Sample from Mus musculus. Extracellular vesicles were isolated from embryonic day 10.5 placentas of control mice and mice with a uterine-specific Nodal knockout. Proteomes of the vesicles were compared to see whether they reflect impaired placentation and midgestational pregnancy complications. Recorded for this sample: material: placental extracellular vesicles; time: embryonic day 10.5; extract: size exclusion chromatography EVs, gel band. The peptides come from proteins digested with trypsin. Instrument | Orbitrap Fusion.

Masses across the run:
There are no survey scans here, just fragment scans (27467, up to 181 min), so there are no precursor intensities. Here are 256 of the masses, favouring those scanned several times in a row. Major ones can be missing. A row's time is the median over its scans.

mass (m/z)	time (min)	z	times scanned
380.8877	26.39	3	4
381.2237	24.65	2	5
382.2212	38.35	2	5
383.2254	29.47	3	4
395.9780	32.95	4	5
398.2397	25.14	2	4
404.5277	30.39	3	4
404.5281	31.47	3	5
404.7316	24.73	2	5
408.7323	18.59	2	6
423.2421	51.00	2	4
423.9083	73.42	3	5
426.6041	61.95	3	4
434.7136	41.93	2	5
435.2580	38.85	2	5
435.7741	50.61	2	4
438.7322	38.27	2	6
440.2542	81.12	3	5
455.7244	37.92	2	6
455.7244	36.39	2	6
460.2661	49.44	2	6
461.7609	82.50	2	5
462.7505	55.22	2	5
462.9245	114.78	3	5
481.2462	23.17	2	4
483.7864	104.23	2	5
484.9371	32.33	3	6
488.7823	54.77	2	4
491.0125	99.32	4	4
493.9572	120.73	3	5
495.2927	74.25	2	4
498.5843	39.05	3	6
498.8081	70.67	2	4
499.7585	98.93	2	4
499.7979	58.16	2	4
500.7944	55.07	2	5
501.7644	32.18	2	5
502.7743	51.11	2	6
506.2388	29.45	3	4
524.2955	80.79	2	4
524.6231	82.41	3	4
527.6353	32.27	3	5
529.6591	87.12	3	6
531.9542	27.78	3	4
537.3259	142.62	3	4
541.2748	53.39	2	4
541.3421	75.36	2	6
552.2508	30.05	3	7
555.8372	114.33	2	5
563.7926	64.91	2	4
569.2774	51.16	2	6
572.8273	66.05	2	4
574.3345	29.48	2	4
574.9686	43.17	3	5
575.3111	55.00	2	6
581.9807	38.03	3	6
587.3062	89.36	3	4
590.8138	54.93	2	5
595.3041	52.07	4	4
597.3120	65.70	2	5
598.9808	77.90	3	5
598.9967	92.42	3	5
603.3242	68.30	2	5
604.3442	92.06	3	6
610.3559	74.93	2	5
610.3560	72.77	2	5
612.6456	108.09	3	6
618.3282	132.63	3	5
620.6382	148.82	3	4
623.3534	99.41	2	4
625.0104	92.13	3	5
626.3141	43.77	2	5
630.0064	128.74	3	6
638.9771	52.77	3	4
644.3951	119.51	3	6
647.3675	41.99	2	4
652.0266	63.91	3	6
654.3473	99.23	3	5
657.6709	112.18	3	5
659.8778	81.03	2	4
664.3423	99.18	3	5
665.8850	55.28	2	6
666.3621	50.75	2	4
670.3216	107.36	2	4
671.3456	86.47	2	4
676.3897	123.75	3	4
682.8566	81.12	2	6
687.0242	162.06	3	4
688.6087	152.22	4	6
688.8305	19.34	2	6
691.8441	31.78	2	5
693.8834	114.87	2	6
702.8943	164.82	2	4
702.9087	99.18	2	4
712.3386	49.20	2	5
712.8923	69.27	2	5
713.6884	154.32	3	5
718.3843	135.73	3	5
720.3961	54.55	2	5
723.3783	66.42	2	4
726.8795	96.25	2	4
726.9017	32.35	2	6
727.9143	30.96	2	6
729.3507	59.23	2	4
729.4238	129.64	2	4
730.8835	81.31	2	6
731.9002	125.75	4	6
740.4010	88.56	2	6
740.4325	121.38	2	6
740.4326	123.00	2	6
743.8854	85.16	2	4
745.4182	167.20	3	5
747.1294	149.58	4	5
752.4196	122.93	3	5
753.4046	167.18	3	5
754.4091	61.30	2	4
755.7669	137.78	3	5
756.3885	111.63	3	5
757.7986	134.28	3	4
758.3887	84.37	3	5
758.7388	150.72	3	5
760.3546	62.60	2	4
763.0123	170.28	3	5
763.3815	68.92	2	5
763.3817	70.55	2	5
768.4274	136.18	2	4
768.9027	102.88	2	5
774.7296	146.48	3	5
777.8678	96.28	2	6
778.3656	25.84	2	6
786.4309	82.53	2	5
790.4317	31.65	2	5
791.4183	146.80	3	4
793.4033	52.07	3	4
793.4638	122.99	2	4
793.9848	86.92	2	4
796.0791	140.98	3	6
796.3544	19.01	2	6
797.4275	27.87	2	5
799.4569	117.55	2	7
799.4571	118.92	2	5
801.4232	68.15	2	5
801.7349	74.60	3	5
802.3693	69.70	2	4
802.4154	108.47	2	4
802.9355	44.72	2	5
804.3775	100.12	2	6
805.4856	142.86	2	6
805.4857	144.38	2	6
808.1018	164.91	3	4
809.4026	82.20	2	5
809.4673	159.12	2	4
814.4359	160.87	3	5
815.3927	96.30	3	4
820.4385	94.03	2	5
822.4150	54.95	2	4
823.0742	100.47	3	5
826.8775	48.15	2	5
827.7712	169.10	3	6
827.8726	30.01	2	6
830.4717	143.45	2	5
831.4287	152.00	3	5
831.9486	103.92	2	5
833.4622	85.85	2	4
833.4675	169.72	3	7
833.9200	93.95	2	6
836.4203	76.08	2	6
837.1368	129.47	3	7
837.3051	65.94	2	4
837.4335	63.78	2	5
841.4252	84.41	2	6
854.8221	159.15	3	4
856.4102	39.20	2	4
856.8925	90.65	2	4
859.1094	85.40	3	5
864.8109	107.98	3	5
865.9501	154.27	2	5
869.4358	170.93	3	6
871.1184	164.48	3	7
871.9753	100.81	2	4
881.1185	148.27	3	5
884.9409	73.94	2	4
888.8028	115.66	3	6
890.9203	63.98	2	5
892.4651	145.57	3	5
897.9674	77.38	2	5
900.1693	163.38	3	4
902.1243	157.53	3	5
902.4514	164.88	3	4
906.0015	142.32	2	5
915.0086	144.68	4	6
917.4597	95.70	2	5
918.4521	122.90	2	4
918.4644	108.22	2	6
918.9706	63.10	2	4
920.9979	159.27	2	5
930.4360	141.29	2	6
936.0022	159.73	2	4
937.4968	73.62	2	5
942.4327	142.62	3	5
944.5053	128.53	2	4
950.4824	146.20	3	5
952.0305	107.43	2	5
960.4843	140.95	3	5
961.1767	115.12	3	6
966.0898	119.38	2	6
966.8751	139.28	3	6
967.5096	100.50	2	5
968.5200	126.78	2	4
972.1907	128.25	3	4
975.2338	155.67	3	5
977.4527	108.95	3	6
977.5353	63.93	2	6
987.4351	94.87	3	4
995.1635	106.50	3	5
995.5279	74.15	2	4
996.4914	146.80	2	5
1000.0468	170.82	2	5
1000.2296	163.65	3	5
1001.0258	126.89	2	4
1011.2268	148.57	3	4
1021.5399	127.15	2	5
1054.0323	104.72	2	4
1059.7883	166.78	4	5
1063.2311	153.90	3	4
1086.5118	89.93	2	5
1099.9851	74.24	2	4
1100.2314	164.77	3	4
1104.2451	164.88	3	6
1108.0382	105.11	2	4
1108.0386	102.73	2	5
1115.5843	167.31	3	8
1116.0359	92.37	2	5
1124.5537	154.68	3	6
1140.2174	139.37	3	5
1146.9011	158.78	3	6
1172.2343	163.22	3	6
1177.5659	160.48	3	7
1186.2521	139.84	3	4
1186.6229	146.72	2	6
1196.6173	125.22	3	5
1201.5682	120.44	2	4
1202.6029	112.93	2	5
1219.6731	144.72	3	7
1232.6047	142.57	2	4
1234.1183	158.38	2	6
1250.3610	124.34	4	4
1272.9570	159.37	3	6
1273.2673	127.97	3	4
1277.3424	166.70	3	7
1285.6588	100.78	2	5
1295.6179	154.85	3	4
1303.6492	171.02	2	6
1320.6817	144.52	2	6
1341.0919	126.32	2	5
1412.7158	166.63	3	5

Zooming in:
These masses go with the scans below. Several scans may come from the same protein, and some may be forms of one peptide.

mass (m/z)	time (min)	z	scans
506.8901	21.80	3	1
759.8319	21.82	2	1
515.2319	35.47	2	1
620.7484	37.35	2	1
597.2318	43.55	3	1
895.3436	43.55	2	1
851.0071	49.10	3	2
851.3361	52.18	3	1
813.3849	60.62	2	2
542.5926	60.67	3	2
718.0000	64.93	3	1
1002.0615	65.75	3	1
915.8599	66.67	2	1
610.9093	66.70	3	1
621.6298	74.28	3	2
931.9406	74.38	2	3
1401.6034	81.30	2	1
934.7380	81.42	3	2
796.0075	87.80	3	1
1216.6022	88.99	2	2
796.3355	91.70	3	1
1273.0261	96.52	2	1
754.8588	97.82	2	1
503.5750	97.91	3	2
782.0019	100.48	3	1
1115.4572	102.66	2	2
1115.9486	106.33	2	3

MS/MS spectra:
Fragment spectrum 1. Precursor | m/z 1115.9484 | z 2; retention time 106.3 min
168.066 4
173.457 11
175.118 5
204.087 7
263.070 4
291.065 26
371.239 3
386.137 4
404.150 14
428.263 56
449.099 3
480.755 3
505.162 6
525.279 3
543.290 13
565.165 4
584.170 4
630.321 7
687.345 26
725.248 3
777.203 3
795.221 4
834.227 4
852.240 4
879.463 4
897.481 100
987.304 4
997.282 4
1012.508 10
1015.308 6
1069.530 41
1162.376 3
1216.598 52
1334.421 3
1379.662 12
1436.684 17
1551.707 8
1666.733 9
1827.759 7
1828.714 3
Fragment annotation: 175.118 y1, 263.070 a2, 291.065 b2, 371.239 y3, 386.137 b3-H2O, 404.150 b3, 428.263 y4, 449.099 internal-C[+58.0055]DDG, 505.162 internal-LC[+58.0055]DD, 543.290 y5, 565.165 b4, 630.321 y6, 687.345 y7, 777.203 b6-H2O, 795.221 b6, 834.227 b7-H2O, 852.240 b7, 879.463 y9-H2O, 897.481 y9, 987.304 a8, 1012.508 y10, 1015.308 b8, 1069.530 y11, 1162.376 b9, 1216.598 y12, 1334.421 b11, 1379.662 y13, 1436.684 y14, 1551.707 y15, 1666.733 y16, 1827.759 y17
Proposed peptides:
- C[+58.0055]ELC[+58.0055]DDGYFGDPLGSN[+0.9840]GPVR: 0.90

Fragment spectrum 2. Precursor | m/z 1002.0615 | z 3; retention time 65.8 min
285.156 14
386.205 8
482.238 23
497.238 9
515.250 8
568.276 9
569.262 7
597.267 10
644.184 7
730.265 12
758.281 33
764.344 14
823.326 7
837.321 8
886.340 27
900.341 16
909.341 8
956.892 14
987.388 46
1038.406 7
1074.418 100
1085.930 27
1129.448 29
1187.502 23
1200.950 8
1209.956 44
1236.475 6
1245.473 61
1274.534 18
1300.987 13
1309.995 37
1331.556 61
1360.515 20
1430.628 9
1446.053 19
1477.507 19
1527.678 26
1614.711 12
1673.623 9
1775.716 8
Fragment annotation: 285.156 b3, 386.205 b4, 482.238 y4, 497.238 b5-H2O, 515.250 b5, 568.276 b6-H2O, 569.262 b6-NH3, 597.267 y5, 644.184 internal-PC[+58.0055]HC[+58.0055]S, 758.281 y6, 764.344 y14++, 837.321 b15++, 886.340 y7, 900.341 b17-H2O++, 909.341 b17++, 956.892 y17++, 987.388 y8, 1074.418 y9, 1085.930 y19++, 1129.448 y20++, 1187.502 y10, 1200.950 y21-H2O++, 1209.956 y21++, 1236.475 y22-H2O++, 1245.473 y22++, 1274.534 y11, 1300.987 y23-H2O++, 1309.995 y23++, 1331.556 y12, 1360.515 y24++, 1430.628 y13, 1446.053 y26++, 1477.507 b13, 1527.678 y14, 1614.711 y15, 1673.623 b15, 1775.716 y16
Proposed peptides:
- LGNTEAC[+58.0055]SPC[+58.0055]HC[+58.0055]SPVGSLSTQC[+58.0055]DSYGR: 0.90

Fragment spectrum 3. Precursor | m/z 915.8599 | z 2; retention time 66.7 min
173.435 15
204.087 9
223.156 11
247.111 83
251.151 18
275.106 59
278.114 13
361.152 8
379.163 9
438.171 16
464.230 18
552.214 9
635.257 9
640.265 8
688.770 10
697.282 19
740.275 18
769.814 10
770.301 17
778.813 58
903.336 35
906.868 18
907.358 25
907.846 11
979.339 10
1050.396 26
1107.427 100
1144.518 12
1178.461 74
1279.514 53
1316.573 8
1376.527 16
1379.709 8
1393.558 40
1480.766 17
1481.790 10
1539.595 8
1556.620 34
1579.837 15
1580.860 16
Fragment annotation: 247.111 a2, 275.106 b2, 278.114 internal-YN, 361.152 internal-YNT-H2O, 379.163 internal-YNT, 438.171 b3, 464.230 y3, 552.214 b4, 635.257 b5-H2O, 640.265 y10++, 688.770 y11-NH3++, 697.282 y11++, 740.275 y5, 769.814 y12-H2O++, 770.301 y12-NH3++, 778.813 y12++, 903.336 y6, 907.358 prec-NH3++, 907.846 prec-NH3++ isotope, 1050.396 y7, 1107.427 y8, 1178.461 y9, 1279.514 y10, 1376.527 y11-NH3, 1393.558 y11, 1539.595 y12-NH3, 1556.620 y12
Proposed peptides:
- C[+58.0055]IYNTAGFYC[+58.0055]DRC[+58.0055]K: 0.90

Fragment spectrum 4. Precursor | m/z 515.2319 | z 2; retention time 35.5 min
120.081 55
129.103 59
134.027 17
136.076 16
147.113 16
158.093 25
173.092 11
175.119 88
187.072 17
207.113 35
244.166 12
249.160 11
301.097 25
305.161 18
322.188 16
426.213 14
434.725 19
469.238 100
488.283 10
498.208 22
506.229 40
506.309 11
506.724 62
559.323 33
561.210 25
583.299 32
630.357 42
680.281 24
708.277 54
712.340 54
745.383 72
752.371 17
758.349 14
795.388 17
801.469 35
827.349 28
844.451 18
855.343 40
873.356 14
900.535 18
Fragment annotation: 120.081 imm F, 134.027 a1, 158.093 y1-NH3, 175.119 y1, 301.097 b2-NH3, 305.161 y2-NH3, 322.188 y2, 426.213 y6-NH3++, 434.725 y6++, 506.229 prec-H2O++, 506.724 prec-NH3++, 561.210 b4, 583.299 y4, 680.281 a5, 708.277 b5, 712.340 y5, 827.349 a6, 855.343 b6
Proposed peptides:
- C[+58.0055]RENFFR: 0.90

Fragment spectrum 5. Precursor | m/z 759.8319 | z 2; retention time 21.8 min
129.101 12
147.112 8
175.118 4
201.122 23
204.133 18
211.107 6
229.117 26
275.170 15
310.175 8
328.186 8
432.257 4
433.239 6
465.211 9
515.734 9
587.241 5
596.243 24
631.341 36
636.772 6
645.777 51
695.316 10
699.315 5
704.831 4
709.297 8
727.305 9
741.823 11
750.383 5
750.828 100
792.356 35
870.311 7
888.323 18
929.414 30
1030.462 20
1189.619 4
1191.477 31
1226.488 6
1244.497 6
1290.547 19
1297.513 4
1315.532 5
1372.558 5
Fragment annotation: 129.101 y1-H2O, 147.112 y1, 201.122 a2, 204.133 y2, 211.107 b2-H2O, 229.117 b2, 275.170 y3, 310.175 b3-H2O, 328.186 b3, 433.239 y5, 465.211 y9++, 515.734 y10++, 587.241 y11-H2O++, 596.243 y11++, 631.341 y7, 636.772 y12-H2O++, 645.777 y12++, 695.316 y13++, 699.315 a6, 709.297 b6-H2O, 727.305 b6, 750.828 prec-H2O++, 792.356 y8, 870.311 b7-H2O, 888.323 b7, 929.414 y9, 1030.462 y10, 1191.477 y11, 1226.488 b11-H2O, 1244.497 b11, 1290.547 y12, 1297.513 b12-H2O, 1315.532 b12, 1372.558 b13
Proposed peptides:
- EVVC[+58.0055]THC[+58.0055]PTGTAGK: 0.90

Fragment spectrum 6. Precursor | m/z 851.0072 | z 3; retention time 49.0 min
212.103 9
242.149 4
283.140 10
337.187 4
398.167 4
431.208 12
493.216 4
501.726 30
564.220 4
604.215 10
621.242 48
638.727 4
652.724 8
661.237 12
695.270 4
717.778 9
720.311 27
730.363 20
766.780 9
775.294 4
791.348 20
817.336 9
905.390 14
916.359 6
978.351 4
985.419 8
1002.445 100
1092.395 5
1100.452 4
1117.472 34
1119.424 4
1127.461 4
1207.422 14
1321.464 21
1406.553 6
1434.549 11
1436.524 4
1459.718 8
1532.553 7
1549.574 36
Fragment annotation: 212.103 internal-PN, 283.140 internal-PNA, 398.167 internal-DPNA, 431.208 b3, 493.216 y9-NH3++, 501.726 y9++, 564.220 y4, 604.215 b9++, 621.242 y5, 652.724 b10-NH3++, 661.237 b10++, 717.778 b11++, 720.311 y6, 766.780 b12-NH3++, 775.294 b12++, 791.348 y7, 817.336 b6, 905.390 y8, 916.359 b15++, 978.351 b7, 985.419 y9-NH3, 1002.445 y9, 1092.395 b8, 1100.452 y10-NH3, 1117.472 y10, 1207.422 b9, 1321.464 b10, 1406.553 a11, 1434.549 b11, 1532.553 b12-NH3, 1549.574 b12
Proposed peptides:
- LC[+58.0055]RPC[+58.0055]QC[+58.0055]NDNIDPNAVGNC[+58.0055]NR: 0.90

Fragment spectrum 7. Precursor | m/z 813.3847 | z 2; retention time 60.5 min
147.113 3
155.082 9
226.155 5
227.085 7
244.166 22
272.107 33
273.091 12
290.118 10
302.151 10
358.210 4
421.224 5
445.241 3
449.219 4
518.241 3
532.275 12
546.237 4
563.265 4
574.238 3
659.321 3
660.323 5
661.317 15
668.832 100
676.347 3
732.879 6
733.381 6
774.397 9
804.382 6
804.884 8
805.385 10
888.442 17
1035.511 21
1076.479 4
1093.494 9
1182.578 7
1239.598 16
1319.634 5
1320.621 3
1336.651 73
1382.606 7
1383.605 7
Fragment annotation: 147.113 y1, 155.082 internal-PG, 226.155 y2-H2O, 244.166 y2, 272.107 b2-H2O, 273.091 b2-NH3, 290.118 b2, 302.151 internal-PGF, 358.210 y3, 445.241 y4, 449.219 internal-PGFF, 532.275 y5, 563.265 internal-PGFFN, 574.238 b5-NH3, 660.323 y12-NH3++, 661.317 y6, 668.832 y12++, 676.347 internal-PGFFNL, 732.879 y13++, 733.381 y13++ isotope, 774.397 y7, 804.382 prec-H2O++, 804.884 prec-H2O++ isotope, 805.385 prec-H2O++ 2nd isotope, 888.442 y8, 1035.511 y9, 1076.479 b9-H2O, 1182.578 y10, 1239.598 y11, 1319.634 y12-NH3, 1320.621 y12-NH3 isotope, 1336.651 y12, 1382.606 b12, 1383.605 b12 isotope
Proposed peptides:
- C[+58.0055]KPGFFNLESSNPK: 0.90

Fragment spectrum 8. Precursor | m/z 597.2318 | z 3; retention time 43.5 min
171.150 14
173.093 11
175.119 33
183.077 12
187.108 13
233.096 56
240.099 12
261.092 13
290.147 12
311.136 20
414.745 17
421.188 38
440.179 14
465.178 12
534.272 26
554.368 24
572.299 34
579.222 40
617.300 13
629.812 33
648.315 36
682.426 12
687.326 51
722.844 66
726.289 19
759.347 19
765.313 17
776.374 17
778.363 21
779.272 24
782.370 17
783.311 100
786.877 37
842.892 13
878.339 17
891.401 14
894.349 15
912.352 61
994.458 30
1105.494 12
Fragment annotation: 175.119 y1, 233.096 y3++, 261.092 b2, 465.178 y3, 579.222 y4, 726.289 y5, 765.313 y12++, 779.272 b6, 783.311 y6, 878.339 b7, 894.349 y7-H2O, 912.352 y7
Proposed peptides:
- C[+58.0055]VC[+58.0055]KDNVEGFNC[+58.0055]ER: 0.90
Further peaks fit a co-eluting peptide: EAQEVKDVDQNLMDR/3 at m/z 597.28, with 290.147 y2, 421.188 y3, 534.272 y4, 648.315 y5, 776.374 y6, 891.401 y7, 1105.494 y9

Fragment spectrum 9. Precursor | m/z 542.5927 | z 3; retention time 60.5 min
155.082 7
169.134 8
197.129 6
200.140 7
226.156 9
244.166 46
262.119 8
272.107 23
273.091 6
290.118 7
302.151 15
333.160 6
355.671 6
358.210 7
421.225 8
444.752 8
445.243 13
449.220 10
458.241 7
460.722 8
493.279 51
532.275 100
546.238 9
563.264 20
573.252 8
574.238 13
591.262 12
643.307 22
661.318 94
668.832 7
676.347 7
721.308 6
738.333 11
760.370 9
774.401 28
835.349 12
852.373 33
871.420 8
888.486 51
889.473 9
Same neutral mass as scan 7, in a different charge state and at about the same time. Shared peaks include that scan's b2, y2, y3, y4, y5, y6, y7 and y12++.
Fragment annotation: 155.082 internal-PG, 226.156 y2-H2O, 244.166 y2, 262.119 internal-FN, 272.107 b2-H2O, 273.091 b2-NH3, 290.118 b2, 302.151 internal-PGF, 358.210 y3, 445.243 y4, 449.220 internal-PGFF, 532.275 y5, 563.264 a5, 573.252 b5-H2O, 574.238 b5-NH3, 591.262 b5, 643.307 y6-H2O, 661.318 y6, 668.832 y12++, 676.347 internal-PGFFNL, 721.308 b6-NH3, 738.333 b6, 774.401 y7, 835.349 b7-NH3, 852.373 b7, 871.420 y8-NH3
Proposed peptides:
- C[+58.0055]KPGFFNLESSNPK: 0.90

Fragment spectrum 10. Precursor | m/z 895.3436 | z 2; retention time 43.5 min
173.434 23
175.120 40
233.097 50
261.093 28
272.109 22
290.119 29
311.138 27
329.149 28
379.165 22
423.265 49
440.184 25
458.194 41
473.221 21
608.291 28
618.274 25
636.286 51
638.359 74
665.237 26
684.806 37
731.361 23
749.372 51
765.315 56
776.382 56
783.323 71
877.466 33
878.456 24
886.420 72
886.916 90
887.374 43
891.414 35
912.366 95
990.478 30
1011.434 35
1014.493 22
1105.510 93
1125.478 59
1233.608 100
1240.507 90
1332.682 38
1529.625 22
Same neutral mass as scan 8, at another charge and at about the same time. Recurring here: that scan's b2, y1, y6, y7 and y12++.
Fragment annotation: 175.120 y1, 233.097 a2, 261.093 b2, 665.237 b5, 684.806 y11++, 765.315 y12++, 783.323 y6, 912.366 y7, 1011.434 y8, 1125.478 y9, 1240.507 y10, 1529.625 y12
Proposed peptides:
- C[+58.0055]VC[+58.0055]KDNVEGFNC[+58.0055]ER: 0.90
Further peaks fit a co-eluting peptide: EAQEVKDVDQNLMDR/2 at m/z 895.42, with 329.149 b3, 458.194 b4, 776.382 y6, 891.414 y7, 990.478 y8, 1014.493 b9, 1105.510 y9, 1233.608 y10, 1332.682 y11

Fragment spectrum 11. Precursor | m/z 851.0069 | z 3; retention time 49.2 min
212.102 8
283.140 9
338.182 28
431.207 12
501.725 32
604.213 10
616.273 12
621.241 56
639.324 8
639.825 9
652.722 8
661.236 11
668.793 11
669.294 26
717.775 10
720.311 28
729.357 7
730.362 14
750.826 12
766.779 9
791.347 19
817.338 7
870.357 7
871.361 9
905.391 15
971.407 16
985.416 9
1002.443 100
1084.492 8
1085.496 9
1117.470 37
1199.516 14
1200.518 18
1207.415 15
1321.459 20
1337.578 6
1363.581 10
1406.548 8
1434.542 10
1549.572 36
Same precursor as scan 6 and at about the same time. The peaks in common include scan 6's b12, y5, y6, y7, y8, y9, y9++ and y10.
Fragment annotation: 212.102 internal-PN, 283.140 internal-PNA, 431.207 b3, 501.725 y9++, 604.213 b9++, 621.241 y5, 652.722 b10-NH3++, 661.236 b10++, 717.775 b11++, 720.311 y6, 766.779 b12-NH3++, 791.347 y7, 817.338 b6, 905.391 y8, 985.416 y9-NH3, 1002.443 y9, 1117.470 y10, 1207.415 b9, 1321.459 b10, 1406.548 a11, 1434.542 b11, 1549.572 b12
Proposed peptides:
- LC[+58.0055]RPC[+58.0055]QC[+58.0055]NDNIDPNAVGNC[+58.0055]NR: 0.90
Further peaks fit a co-eluting peptide: SLYHDITGDTSGDYR/2 at m/z 850.38, with 338.182 y2, 616.273 b5, 729.357 b6, 870.357 y8, 971.407 y9, 1084.492 y10, 1199.516 y11

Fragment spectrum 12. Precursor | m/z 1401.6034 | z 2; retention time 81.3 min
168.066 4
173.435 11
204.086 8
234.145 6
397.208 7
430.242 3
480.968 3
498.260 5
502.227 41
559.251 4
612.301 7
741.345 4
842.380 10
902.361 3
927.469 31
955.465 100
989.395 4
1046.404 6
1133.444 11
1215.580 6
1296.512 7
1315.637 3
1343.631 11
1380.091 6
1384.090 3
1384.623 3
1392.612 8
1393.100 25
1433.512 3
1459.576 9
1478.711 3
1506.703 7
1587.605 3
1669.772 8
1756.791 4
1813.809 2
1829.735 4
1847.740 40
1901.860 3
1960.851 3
Fragment annotation: 234.145 y2, 397.208 y3, 498.260 y4, 502.227 b4, 559.251 b5, 612.301 y5, 741.345 y6, 842.380 b7, 902.361 y7, 927.469 a8, 955.465 b8, 989.395 y8, 1046.404 y9, 1133.444 y10, 1215.580 b10, 1296.512 y11, 1315.637 a11, 1343.631 b11, 1392.612 prec-H2O++, 1393.100 prec-NH3++, 1459.576 y12, 1478.711 a12, 1506.703 b12, 1587.605 y13, 1669.772 b13, 1756.791 b14, 1813.809 b15, 1829.735 y15-H2O, 1847.740 y15, 1960.851 y16
Proposed peptides:
- TREDGPWIPYQYYSGSC[+58.0055]ENTYSK: 0.90

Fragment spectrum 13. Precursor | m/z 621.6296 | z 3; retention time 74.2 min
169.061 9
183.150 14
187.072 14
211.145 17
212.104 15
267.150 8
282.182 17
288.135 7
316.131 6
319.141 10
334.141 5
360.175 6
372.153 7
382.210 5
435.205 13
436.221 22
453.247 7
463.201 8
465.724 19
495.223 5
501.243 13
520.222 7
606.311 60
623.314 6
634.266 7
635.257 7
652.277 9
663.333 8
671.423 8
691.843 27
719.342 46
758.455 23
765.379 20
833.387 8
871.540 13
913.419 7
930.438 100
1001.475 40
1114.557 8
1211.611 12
Fragment annotation: 169.061 b2-H2O, 183.150 internal-PL-CO, 187.072 b2, 211.145 internal-PL, 212.104 internal-NP, 282.182 internal-PLA, 316.131 b3-H2O, 319.141 internal-FGN, 334.141 b3, 360.175 y6++, 382.210 internal-GNPL, 436.221 y3, 463.201 b4-H2O, 465.724 y8++, 495.223 internal-PNPAD, 501.243 y9++, 520.222 b5-H2O, 606.311 y11++, 623.314 internal-PNPADK, 634.266 b6-H2O, 652.277 b6, 663.333 y12++, 691.843 y13++, 719.342 y6, 765.379 y14++, 833.387 y7, 913.419 y8-NH3, 930.438 y8, 1001.475 y9, 1114.557 y10, 1211.611 y11
Proposed peptides:
- EGFFGNPLAPNPADKC[+58.0055]K: 0.90
Further peaks fit a co-eluting peptide: DAGQISGLNVLR/2 at m/z 621.84, with 372.153 b4, 671.423 y6, 758.455 y7, 871.540 y8

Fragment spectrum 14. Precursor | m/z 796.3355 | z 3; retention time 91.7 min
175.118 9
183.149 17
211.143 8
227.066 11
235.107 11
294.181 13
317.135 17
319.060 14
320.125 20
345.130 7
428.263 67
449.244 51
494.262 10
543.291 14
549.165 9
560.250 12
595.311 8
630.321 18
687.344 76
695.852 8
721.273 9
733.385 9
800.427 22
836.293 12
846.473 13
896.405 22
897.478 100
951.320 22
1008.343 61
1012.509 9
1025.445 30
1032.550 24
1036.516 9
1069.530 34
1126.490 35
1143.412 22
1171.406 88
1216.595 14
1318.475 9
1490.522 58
Fragment annotation: 175.118 y1, 183.149 internal-PL-CO, 211.143 internal-PL, 320.125 internal-FGD, 428.263 y4, 449.244 y9++, 543.291 y5, 560.250 b4, 630.321 y6, 687.344 y7, 721.273 b5, 800.427 y8, 836.293 b6, 897.478 y9, 951.320 b7, 1008.343 b8, 1012.509 y10, 1069.530 y11, 1143.412 a9, 1171.406 b9, 1216.595 y12, 1318.475 b10, 1490.522 b12
Proposed peptides:
- RC[+58.0055]ELC[+58.0055]DDGYFGDPLGSN[+0.9840]GPVR: 0.40

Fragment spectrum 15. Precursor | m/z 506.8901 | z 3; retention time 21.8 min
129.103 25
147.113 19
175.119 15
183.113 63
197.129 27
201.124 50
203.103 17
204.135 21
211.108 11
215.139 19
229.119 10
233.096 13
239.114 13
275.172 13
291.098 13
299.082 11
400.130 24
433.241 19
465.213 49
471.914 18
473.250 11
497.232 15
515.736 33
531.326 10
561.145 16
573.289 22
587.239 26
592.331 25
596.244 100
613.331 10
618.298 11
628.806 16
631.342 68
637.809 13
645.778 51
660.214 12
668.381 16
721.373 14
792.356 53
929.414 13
Same neutral mass as scan 5, in a different charge state and at about the same time. Recurring here: that scan's y5, y7, y8, y9, y9++, y10++, y11++ and y12++.
Fragment annotation: 129.103 y1-H2O, 147.113 y1, 201.124 a2, 204.135 y2, 211.108 b2-H2O, 229.119 b2, 239.114 internal-TH, 275.172 y3, 299.082 internal-HC[+58.0055], 400.130 internal-C[+58.0055]TH, 433.241 y5, 465.213 y9++, 515.736 y10++, 561.145 internal-C[+58.0055]THC[+58.0055], 587.239 y11-H2O++, 596.244 y11++, 613.331 y7-H2O, 631.342 y7, 645.778 y12++, 792.356 y8, 929.414 y9
Proposed peptides:
- EVVC[+58.0055]THC[+58.0055]PTGTAGK: 0.90

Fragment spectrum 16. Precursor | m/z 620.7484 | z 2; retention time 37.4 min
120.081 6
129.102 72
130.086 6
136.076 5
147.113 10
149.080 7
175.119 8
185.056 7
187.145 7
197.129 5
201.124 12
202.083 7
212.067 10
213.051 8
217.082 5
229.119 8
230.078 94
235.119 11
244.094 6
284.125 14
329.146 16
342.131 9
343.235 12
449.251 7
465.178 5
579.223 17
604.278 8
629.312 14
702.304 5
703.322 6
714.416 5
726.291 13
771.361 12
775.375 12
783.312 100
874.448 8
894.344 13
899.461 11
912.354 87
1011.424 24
Relative to scan 10, the neutral mass is about 549.19 Da lighter. The peaks in common include that scan's y1, y6, y7 and y8.
Fragment annotation: 120.081 imm F, 175.119 y1, 201.124 internal-VE-CO, 202.083 a2, 212.067 b2-H2O, 213.051 b2-NH3, 229.119 internal-VE, 230.078 b2, 329.146 b3, 465.178 y3, 579.223 y4, 726.291 y5, 783.312 y6, 894.344 y7-H2O, 912.354 y7, 1011.424 y8
Proposed peptides:
- DNVEGFNC[+58.0055]ER: 0.90

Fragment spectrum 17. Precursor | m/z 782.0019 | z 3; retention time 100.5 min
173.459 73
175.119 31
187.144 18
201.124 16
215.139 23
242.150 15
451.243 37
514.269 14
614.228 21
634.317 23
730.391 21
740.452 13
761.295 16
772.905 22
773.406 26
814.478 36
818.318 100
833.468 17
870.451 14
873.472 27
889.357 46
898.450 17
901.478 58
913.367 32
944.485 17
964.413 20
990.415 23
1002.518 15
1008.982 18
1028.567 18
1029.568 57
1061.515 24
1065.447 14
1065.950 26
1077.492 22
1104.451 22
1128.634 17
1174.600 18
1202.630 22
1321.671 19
Fragment annotation: 175.119 y1, 187.144 a2, 215.139 b2, 614.228 y4, 761.295 y5, 818.318 y6, 889.357 y7, 964.413 b8, 990.415 y8, 1065.447 y17++, 1065.950 y17++ isotope, 1077.492 b9, 1104.451 y9
Proposed peptides:
- LTGEC[+58.0055]LKC[+58.0055]IYNTAGFYC[+58.0055]DR: 0.90

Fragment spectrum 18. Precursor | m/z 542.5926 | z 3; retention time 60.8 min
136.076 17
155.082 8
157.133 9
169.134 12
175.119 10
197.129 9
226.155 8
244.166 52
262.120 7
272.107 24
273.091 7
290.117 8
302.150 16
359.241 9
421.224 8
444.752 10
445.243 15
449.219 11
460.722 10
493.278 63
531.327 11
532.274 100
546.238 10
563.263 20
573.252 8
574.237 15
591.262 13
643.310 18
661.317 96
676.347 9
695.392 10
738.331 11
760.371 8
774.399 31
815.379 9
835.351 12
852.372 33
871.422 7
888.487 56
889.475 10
Same precursor as scan 9 and at about the same time. Shared peaks include that scan's b5, b6, b7, y2, y4, y5, y6 and y7.
Fragment annotation: 155.082 internal-PG, 226.155 y2-H2O, 244.166 y2, 262.120 a2, 272.107 b2-H2O, 273.091 b2-NH3, 290.117 b2, 302.150 internal-PGF, 445.243 y4, 449.219 internal-PGFF, 532.274 y5, 563.263 a5, 573.252 b5-H2O, 574.237 b5-NH3, 591.262 b5, 643.310 y6-H2O, 661.317 y6, 676.347 internal-PGFFNL, 738.331 b6, 774.399 y7, 835.351 b7-NH3, 852.372 b7, 871.422 y8-NH3
Proposed peptides:
- C[+58.0055]KPGFFNLESSNPK: 0.90

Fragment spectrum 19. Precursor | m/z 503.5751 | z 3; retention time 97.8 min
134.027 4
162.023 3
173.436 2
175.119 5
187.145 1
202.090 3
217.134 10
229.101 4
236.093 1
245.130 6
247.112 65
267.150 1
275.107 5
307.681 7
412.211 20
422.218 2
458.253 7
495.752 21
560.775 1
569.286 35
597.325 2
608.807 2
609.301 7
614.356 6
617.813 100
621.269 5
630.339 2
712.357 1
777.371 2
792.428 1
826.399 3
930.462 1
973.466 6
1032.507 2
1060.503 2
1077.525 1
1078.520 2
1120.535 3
Fragment annotation: 134.027 a1, 175.119 y1, 217.134 internal-PF-CO, 245.130 internal-PF, 247.112 a2, 275.107 b2, 307.681 y4++, 412.211 y9+++, 422.218 y6++, 458.253 y3, 495.752 y7++, 560.775 y8-NH3++, 569.286 y8++, 597.325 y4-NH3, 608.807 y9-H2O++, 609.301 y9-NH3++, 614.356 y4, 617.813 y9++, 621.269 internal-PFFND, 712.357 y5-NH3, 777.371 internal-PFFNDR, 826.399 y6-NH3, 973.466 y7-NH3, 1120.535 y8-NH3
Proposed peptides:
- C[+58.0055]LPFFNDRPWR: 0.90

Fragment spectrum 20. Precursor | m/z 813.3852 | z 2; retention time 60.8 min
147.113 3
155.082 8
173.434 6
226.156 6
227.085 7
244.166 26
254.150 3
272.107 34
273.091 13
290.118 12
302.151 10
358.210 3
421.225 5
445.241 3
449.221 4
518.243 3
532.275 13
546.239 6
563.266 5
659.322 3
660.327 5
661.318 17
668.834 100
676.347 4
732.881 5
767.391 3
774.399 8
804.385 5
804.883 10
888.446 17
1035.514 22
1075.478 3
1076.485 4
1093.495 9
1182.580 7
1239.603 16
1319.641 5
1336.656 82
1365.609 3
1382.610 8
The same neutral mass as scan 18, in a different charge state and at about the same time. Shared peaks include that scan's b2, y2, y4, y5, y6 and y7.
Fragment annotation: 147.113 y1, 155.082 internal-PG, 226.156 y2-H2O, 244.166 y2, 272.107 b2-H2O, 273.091 b2-NH3, 290.118 b2, 302.151 internal-PGF, 358.210 y3, 445.241 y4, 449.221 internal-PGFF, 532.275 y5, 563.266 internal-PGFFN, 661.318 y6, 668.834 y12++, 676.347 internal-PGFFNL, 732.881 y13++, 774.399 y7, 804.385 prec-H2O++, 888.446 y8, 1035.514 y9, 1076.485 b9-H2O, 1182.580 y10, 1239.603 y11, 1319.641 y12-NH3, 1336.656 y12, 1382.610 b12
Proposed peptides:
- C[+58.0055]KPGFFNLESSNPK: 0.90

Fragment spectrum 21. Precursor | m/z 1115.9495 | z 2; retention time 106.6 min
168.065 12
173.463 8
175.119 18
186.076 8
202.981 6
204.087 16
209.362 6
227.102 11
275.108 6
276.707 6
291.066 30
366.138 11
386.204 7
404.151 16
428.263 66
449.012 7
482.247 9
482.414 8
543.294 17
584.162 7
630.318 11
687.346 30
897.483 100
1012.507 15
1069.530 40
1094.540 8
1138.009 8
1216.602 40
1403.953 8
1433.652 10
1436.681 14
Same precursor as scan 1 and at about the same time. Recurring here: that scan's y5, y6, y7, y9, y10, y11, y12 and y14.
Fragment annotation: 175.119 y1, 275.108 internal-LC[+58.0055], 291.066 b2, 404.151 b3, 428.263 y4, 543.294 y5, 630.318 y6, 687.346 y7, 897.483 y9, 1012.507 y10, 1069.530 y11, 1216.602 y12, 1436.681 y14
Proposed peptides:
- C[+58.0055]ELC[+58.0055]DDGYFGDPLGSN[+0.9840]GPVR: 0.90

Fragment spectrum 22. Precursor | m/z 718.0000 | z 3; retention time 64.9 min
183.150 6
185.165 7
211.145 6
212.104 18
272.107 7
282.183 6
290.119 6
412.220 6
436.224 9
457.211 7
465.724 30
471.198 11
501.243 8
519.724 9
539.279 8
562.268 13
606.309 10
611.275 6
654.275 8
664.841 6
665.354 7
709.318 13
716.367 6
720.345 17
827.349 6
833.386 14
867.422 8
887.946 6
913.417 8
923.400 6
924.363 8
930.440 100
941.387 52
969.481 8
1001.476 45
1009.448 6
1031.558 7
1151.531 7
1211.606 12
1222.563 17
Relative to scan 13, this peptide measures about 289.11 Da heavier. The peaks in common include that scan's y3, y7, y8, y8++, y9, y9++, y11 and y11++. Shifted by that mass: scan 13's b6 to 941.387 (b8 here).
Fragment annotation: 183.150 internal-PL-CO, 211.145 internal-PL, 212.104 internal-NP, 272.107 b2-H2O, 282.183 internal-PLA, 290.119 b2, 412.220 internal-PADK, 436.224 y3, 457.211 y8-NH3++, 465.724 y8++, 471.198 b8++, 501.243 y9++, 519.724 b9++, 606.309 y11++, 827.349 b7, 833.386 y7, 867.422 y16++, 913.417 y8-NH3, 924.363 b8-NH3, 930.440 y8, 941.387 b8, 1001.476 y9, 1151.531 b10, 1211.606 y11, 1222.563 b11
Proposed peptides:
- C[+58.0055]KEGFFGNPLAPNPADKC[+58.0055]K: 0.90

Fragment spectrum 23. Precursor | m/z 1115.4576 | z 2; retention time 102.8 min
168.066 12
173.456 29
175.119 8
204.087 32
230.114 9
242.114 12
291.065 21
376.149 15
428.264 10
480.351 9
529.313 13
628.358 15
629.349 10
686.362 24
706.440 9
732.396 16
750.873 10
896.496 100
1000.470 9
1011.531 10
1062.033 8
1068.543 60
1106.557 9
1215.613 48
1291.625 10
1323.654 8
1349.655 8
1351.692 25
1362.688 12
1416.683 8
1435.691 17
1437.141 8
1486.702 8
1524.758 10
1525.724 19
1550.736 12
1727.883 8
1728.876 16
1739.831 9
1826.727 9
Compared with scan 1, the neutral mass is about 0.98 Da lighter. Shared peaks include scan 1's b2, y1 and y4. Moved by the same mass: that scan's y6 to 629.349, y7 to 686.362, y9 to 896.496, y10 to 1011.531, y11 to 1068.543.
Fragment annotation: 175.119 y1, 291.065 b2, 376.149 a3, 428.264 y4, 629.349 y6, 686.362 y7, 896.496 y9, 1011.531 y10, 1068.543 y11, 1215.613 y12, 1435.691 y14, 1550.736 y15, 1826.727 y17
Proposed peptides:
- C[+58.0055]ELC[+58.0055]DDGYFGDPLGSNGPVR: 0.90

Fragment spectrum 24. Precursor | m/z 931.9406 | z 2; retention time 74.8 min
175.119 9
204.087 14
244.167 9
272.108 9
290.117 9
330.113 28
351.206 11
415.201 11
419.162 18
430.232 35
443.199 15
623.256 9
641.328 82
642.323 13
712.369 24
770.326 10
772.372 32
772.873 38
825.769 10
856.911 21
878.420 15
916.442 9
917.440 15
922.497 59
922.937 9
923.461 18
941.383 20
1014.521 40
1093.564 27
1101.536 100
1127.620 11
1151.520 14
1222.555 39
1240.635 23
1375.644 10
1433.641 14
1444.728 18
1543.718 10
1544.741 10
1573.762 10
Compared with scan 22, this peptide measures about 289.11 Da lighter. Shared peaks include scan 22's b2, b8, b10 and b11. Shifted by that mass: scan 22's y8 to 641.328 (y6 here), y9 to 712.369 (y7 here), y11 to 922.497 (y9 here).
Fragment annotation: 272.108 b2-H2O, 290.117 b2, 419.162 b3, 430.232 y4, 623.256 b5, 641.328 y6, 642.323 y6 isotope, 712.369 y7, 770.326 b6, 922.497 y9, 922.937 prec-H2O++, 941.383 b8, 1093.564 y11, 1151.520 b10, 1222.555 b11, 1240.635 y12, 1433.641 b13, 1444.728 y14, 1573.762 y15
Proposed peptides:
- C[+58.0055]KEGFFGNPLAPNPADK: 0.90

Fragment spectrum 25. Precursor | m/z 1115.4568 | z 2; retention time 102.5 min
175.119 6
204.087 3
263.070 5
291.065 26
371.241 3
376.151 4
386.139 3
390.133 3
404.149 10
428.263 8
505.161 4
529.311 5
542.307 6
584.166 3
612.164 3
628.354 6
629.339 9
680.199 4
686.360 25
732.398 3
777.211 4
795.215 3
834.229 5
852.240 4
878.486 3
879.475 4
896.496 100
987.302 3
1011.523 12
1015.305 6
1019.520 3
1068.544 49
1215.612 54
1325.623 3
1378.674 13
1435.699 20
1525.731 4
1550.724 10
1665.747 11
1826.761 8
Same precursor as scan 23 and at about the same time. Recurring here: that scan's y7, y9, y10, y11, y12, y14, y15 and y17.
Fragment annotation: 175.119 y1, 263.070 a2, 291.065 b2, 371.241 y3, 376.151 a3, 386.139 b3-H2O, 390.133 internal-LC[+58.0055]D, 404.149 b3, 428.263 y4, 505.161 internal-LC[+58.0055]DD, 542.307 y5, 629.339 y6, 686.360 y7, 777.211 b6-H2O, 795.215 b6, 834.229 b7-H2O, 852.240 b7, 878.486 y9-H2O, 879.475 y9-NH3, 896.496 y9, 987.302 a8, 1011.523 y10, 1015.305 b8, 1068.544 y11, 1215.612 y12, 1378.674 y13, 1435.699 y14, 1550.724 y15, 1665.747 y16, 1826.761 y17
Proposed peptides:
- C[+58.0055]ELC[+58.0055]DDGYFGDPLGSNGPVR: 0.90

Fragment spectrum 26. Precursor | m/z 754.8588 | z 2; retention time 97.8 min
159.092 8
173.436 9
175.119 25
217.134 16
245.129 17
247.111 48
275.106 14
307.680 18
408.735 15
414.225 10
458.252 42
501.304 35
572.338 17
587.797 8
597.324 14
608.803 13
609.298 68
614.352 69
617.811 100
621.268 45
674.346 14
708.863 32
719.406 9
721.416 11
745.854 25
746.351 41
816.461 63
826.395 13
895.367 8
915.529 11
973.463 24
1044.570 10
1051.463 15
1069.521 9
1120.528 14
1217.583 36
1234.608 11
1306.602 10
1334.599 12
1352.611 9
Same neutral mass as scan 19, at another charge and at about the same time. The peaks in common include scan 19's b2, y1, y3, y4 and y9++.
Fragment annotation: 159.092 imm W, 175.119 y1, 217.134 internal-PF-CO, 245.129 internal-PF, 247.111 a2, 275.106 b2, 458.252 y3, 597.324 y4-NH3, 608.803 y9-H2O++, 609.298 y9-NH3++, 614.352 y4, 617.811 y9++, 621.268 internal-PFFND, 674.346 y10++, 745.854 prec-H2O++, 746.351 prec-NH3++, 826.395 y6-NH3, 895.367 b7, 973.463 y7-NH3, 1051.463 b8, 1120.528 y8-NH3, 1217.583 y9-NH3, 1234.608 y9, 1306.602 a10, 1334.599 b10
Proposed peptides:
- C[+58.0055]LPFFNDRPWR: 0.90

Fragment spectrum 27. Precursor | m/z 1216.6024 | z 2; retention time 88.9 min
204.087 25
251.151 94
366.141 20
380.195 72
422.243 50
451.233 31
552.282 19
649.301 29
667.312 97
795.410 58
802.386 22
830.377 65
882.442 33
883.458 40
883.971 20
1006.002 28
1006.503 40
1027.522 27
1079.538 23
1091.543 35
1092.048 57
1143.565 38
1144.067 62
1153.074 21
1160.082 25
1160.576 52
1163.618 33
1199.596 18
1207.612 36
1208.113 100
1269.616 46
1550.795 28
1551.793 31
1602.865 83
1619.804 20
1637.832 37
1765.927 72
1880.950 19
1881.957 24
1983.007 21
Fragment annotation: 251.151 b2, 380.195 b3, 422.243 y3, 451.233 b4, 552.282 b5, 649.301 b6-H2O, 667.312 b6, 795.410 y6, 802.386 a7, 830.377 b7, 882.442 y7, 883.458 y14++, 883.971 y14++ isotope, 1006.002 b17++, 1006.503 b17++ isotope, 1079.538 b18++, 1091.543 y18++, 1092.048 y18++ isotope, 1143.565 b19++, 1144.067 b19++ isotope, 1160.082 y19++, 1160.576 y19++ isotope, 1163.618 y10, 1207.612 prec-H2O++, 1208.113 prec-NH3++, 1269.616 b10, 1550.795 b13, 1551.793 b13 isotope, 1602.865 y13, 1619.804 b14-H2O, 1637.832 b14, 1765.927 y14, 1880.950 y15, 1881.957 b16
Proposed peptides:
- LHEATDYPWRPALSPFEFQK: 0.99

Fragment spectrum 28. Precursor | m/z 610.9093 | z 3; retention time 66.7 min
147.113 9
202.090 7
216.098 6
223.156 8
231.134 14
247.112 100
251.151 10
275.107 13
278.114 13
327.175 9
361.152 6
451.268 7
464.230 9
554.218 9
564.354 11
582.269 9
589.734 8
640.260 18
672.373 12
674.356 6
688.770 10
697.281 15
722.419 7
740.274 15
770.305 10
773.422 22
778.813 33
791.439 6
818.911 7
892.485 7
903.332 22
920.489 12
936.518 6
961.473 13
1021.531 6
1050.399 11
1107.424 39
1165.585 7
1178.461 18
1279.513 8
Same neutral mass as scan 3, in a different charge state and at about the same time. Shared peaks include scan 3's y6, y7, y8, y9, y10, y10++, y11++ and y12++.
Fragment annotation: 147.113 y1, 216.098 internal-NT, 247.112 a2, 275.107 b2, 278.114 internal-YN, 464.230 y3, 554.218 y8++, 589.734 y9++, 640.260 y10++, 688.770 y11-NH3++, 697.281 y11++, 740.274 y5, 770.305 y12-NH3++, 778.813 y12++, 903.332 y6, 1050.399 y7, 1107.424 y8, 1178.461 y9, 1279.513 y10
Proposed peptides:
- C[+58.0055]IYNTAGFYC[+58.0055]DRC[+58.0055]K: 0.90
Further peaks fit a co-eluting peptide: HLVTLTGSTFTFSYKK/3 at m/z 610.66, with 251.151 b2, 451.268 b4, 564.354 b5, 672.373 y5, 722.419 b7, 773.422 y6, 920.489 y7, 1021.531 y8, 1165.585 y10

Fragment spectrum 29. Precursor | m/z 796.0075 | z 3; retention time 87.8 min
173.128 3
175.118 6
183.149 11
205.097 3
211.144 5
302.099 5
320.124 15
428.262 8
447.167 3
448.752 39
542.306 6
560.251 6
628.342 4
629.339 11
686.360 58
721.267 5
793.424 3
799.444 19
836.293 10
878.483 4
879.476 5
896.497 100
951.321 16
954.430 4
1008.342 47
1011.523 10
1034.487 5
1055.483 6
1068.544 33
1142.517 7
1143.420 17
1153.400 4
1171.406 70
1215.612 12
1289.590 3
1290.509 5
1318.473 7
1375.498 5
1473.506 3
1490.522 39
Relative to scan 23, the neutral mass is about 156.10 Da heavier. The peaks in common include scan 23's y1, y4, y6, y7, y9, y10, y11 and y12. Shifted by that mass: that scan's b2 to 447.167 (b3 here).
Fragment annotation: 175.118 y1, 183.149 internal-PL-CO, 205.097 internal-FG, 211.144 internal-PL, 320.124 internal-FGD, 428.262 y4, 447.167 b3, 448.752 y9++, 542.306 y5, 560.251 b4, 629.339 y6, 686.360 y7, 721.267 b5, 799.444 y8, 836.293 b6, 878.483 y9-H2O, 879.476 y9-NH3, 896.497 y9, 951.321 b7, 1008.342 b8, 1011.523 y10, 1068.544 y11, 1143.420 a9, 1153.400 b9-H2O, 1171.406 b9, 1215.612 y12, 1318.473 b10, 1375.498 b11, 1473.506 b12-NH3, 1490.522 b12
Proposed peptides:
- RC[+58.0055]ELC[+58.0055]DDGYFGDPLGSNGPVR: 0.90

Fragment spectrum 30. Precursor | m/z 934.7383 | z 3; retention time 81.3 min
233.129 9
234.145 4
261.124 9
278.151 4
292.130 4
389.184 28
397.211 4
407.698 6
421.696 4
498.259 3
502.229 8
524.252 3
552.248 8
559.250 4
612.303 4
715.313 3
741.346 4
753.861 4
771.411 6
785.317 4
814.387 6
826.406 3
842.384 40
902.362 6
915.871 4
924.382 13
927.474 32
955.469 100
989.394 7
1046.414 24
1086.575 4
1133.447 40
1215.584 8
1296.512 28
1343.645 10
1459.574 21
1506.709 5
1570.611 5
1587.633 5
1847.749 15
The same neutral mass as scan 12, in a different charge state and at about the same time. Recurring here: that scan's y7, y8, y9, y10, y11, y12, y13 and y15.
Fragment annotation: 233.129 internal-PY-CO, 234.145 y2, 261.124 internal-PY, 292.130 internal-YQ, 389.184 internal-PYQ, 397.211 y3, 421.696 b7++, 498.259 y4, 502.229 b4, 552.248 internal-PYQY, 559.250 b5, 612.303 y5, 715.313 internal-PYQYY, 741.346 y6, 753.861 b12++, 785.317 y13-H2O++, 814.387 a7, 842.384 b7, 902.362 y7, 915.871 y15-NH3++, 924.382 y15++, 927.474 a8, 955.469 b8, 989.394 y8, 1046.414 y9, 1133.447 y10, 1215.584 b10, 1296.512 y11, 1343.645 b11, 1459.574 y12, 1506.709 b12, 1570.611 y13-NH3, 1587.633 y13, 1847.749 y15
Proposed peptides:
- TREDGPWIPYQYYSGSC[+58.0055]ENTYSK: 0.90

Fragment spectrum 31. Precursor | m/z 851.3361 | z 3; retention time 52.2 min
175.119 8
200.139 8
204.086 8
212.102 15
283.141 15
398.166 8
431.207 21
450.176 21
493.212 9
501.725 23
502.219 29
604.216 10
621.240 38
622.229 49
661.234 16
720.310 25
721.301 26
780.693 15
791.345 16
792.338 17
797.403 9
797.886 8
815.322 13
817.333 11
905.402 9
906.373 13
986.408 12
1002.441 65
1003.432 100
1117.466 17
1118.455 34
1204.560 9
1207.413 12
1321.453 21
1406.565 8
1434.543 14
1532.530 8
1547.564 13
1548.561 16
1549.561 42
Fragment annotation: 175.119 y1, 212.102 internal-PN, 283.141 internal-PNA, 398.166 internal-DPNA, 431.207 b3, 450.176 y3, 502.219 y9++, 604.216 b9++, 622.229 y5, 661.234 b10++, 721.301 y6, 792.338 y7, 817.333 b6, 906.373 y8, 986.408 y9-NH3, 1003.432 y9, 1118.455 y10, 1207.413 b9, 1321.453 b10, 1406.565 a11, 1434.543 b11, 1532.530 b12-NH3, 1549.561 b12
Proposed peptides:
- LC[+58.0055]RPC[+58.0055]QC[+58.0055]NDNIDPNAVGN[+0.9840]C[+58.0055]NR: 0.45
- LC[+58.0055]RPC[+58.0055]QC[+58.0055]NDNIDPN[+0.9840]AVGNC[+58.0055]NR: 0.35
The fragments leave the site open.

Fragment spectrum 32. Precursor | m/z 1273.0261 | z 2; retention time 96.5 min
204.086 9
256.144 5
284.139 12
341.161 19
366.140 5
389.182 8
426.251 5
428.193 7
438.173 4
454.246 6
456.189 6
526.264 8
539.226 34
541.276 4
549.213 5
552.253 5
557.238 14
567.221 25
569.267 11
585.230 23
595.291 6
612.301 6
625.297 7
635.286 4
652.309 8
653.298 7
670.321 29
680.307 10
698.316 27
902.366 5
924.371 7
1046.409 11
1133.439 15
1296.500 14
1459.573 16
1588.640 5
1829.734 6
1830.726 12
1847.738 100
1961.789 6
Compared with scan 12, this peptide measures about 257.15 Da lighter. Shared peaks include that scan's y5, y7, y9, y10, y11, y12 and y15. Shifted by that mass: scan 12's b7 to 585.230 (b5 here), b8 to 698.316 (b6 here).
Fragment annotation: 256.144 internal-PW-CO, 284.139 internal-PW, 341.161 internal-GPW, 389.182 internal-PYQ, 454.246 internal-GPWI, 456.189 internal-DGPW, 552.253 internal-PYQY, 557.238 a5, 567.221 y10++, 585.230 b5, 612.301 y5, 670.321 a6, 680.307 b6-H2O, 698.316 b6, 902.366 y7, 924.371 y15++, 1046.409 y9, 1133.439 y10, 1296.500 y11, 1459.573 y12, 1829.734 y15-H2O, 1830.726 y15-NH3, 1847.738 y15
Proposed peptides:
- EDGPWIPYQYYSGSC[+58.0055]ENTYSK: 0.90

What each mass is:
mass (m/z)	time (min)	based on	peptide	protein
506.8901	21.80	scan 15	EVVC[+58.0055]THC[+58.0055]PTGTAGK	Lamc1
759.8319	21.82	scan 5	EVVC[+58.0055]THC[+58.0055]PTGTAGK	Lamc1
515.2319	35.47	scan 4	C[+58.0055]RENFFR	Lamc1
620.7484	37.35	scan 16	DNVEGFNC[+58.0055]ER	Lamc1
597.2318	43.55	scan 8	C[+58.0055]VC[+58.0055]KDNVEGFNC[+58.0055]ER	Lamc1
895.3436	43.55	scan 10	C[+58.0055]VC[+58.0055]KDNVEGFNC[+58.0055]ER	Lamc1
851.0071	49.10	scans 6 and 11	LC[+58.0055]RPC[+58.0055]QC[+58.0055]NDNIDPNAVGNC[+58.0055]NR	Lamc1
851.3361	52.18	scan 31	LC[+58.0055]RPC[+58.0055]QC[+58.0055]NDNIDPNAVGN[+0.9840]C[+58.0055]NR (only a guess)	Lamc1, if the peptide is right
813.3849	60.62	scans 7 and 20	C[+58.0055]KPGFFNLESSNPK	Lamc1
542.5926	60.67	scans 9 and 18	C[+58.0055]KPGFFNLESSNPK	Lamc1
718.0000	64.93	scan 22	C[+58.0055]KEGFFGNPLAPNPADKC[+58.0055]K	Lamc1
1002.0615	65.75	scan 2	LGNTEAC[+58.0055]SPC[+58.0055]HC[+58.0055]SPVGSLSTQC[+58.0055]DSYGR	Lamc1
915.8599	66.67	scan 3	C[+58.0055]IYNTAGFYC[+58.0055]DRC[+58.0055]K	Lamc1
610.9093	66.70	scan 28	C[+58.0055]IYNTAGFYC[+58.0055]DRC[+58.0055]K	Lamc1
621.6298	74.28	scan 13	EGFFGNPLAPNPADKC[+58.0055]K	Lamc1
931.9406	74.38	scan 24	C[+58.0055]KEGFFGNPLAPNPADK	Lamc1
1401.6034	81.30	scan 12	TREDGPWIPYQYYSGSC[+58.0055]ENTYSK	Lamc1
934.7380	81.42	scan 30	TREDGPWIPYQYYSGSC[+58.0055]ENTYSK	Lamc1
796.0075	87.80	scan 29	RC[+58.0055]ELC[+58.0055]DDGYFGDPLGSNGPVR	Lamc1
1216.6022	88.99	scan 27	LHEATDYPWRPALSPFEFQK	Lamc1
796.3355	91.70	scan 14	RC[+58.0055]ELC[+58.0055]DDGYFGDPLGSN[+0.9840]GPVR (only a guess)	Lamc1, if the peptide is right
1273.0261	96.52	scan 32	EDGPWIPYQYYSGSC[+58.0055]ENTYSK	Lamc1
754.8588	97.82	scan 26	C[+58.0055]LPFFNDRPWR	Lamc1
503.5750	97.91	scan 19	C[+58.0055]LPFFNDRPWR	Lamc1
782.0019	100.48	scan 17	LTGEC[+58.0055]LKC[+58.0055]IYNTAGFYC[+58.0055]DR	Lamc1
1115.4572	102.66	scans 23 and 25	C[+58.0055]ELC[+58.0055]DDGYFGDPLGSNGPVR	Lamc1
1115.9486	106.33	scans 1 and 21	C[+58.0055]ELC[+58.0055]DDGYFGDPLGSN[+0.9840]GPVR	Lamc1

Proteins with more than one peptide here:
- Scans 1, 2, 3, 4, 5, 6, 7, 8, 9, 10, 11, 12, 13, 15, 16, 17, 18, 19, 20, 21, 22, 23, 24, 25, 26, 27, 28, 29, 30 and 32: 18 peptides of Laminin subunit gamma-1 (Lamc1, P02468). These scans cover residues 164-186, 317-327, 380-413, 461-488, 625-644 and 787-880 of its 1607 residues. Scans 14 and 31 may belong here too.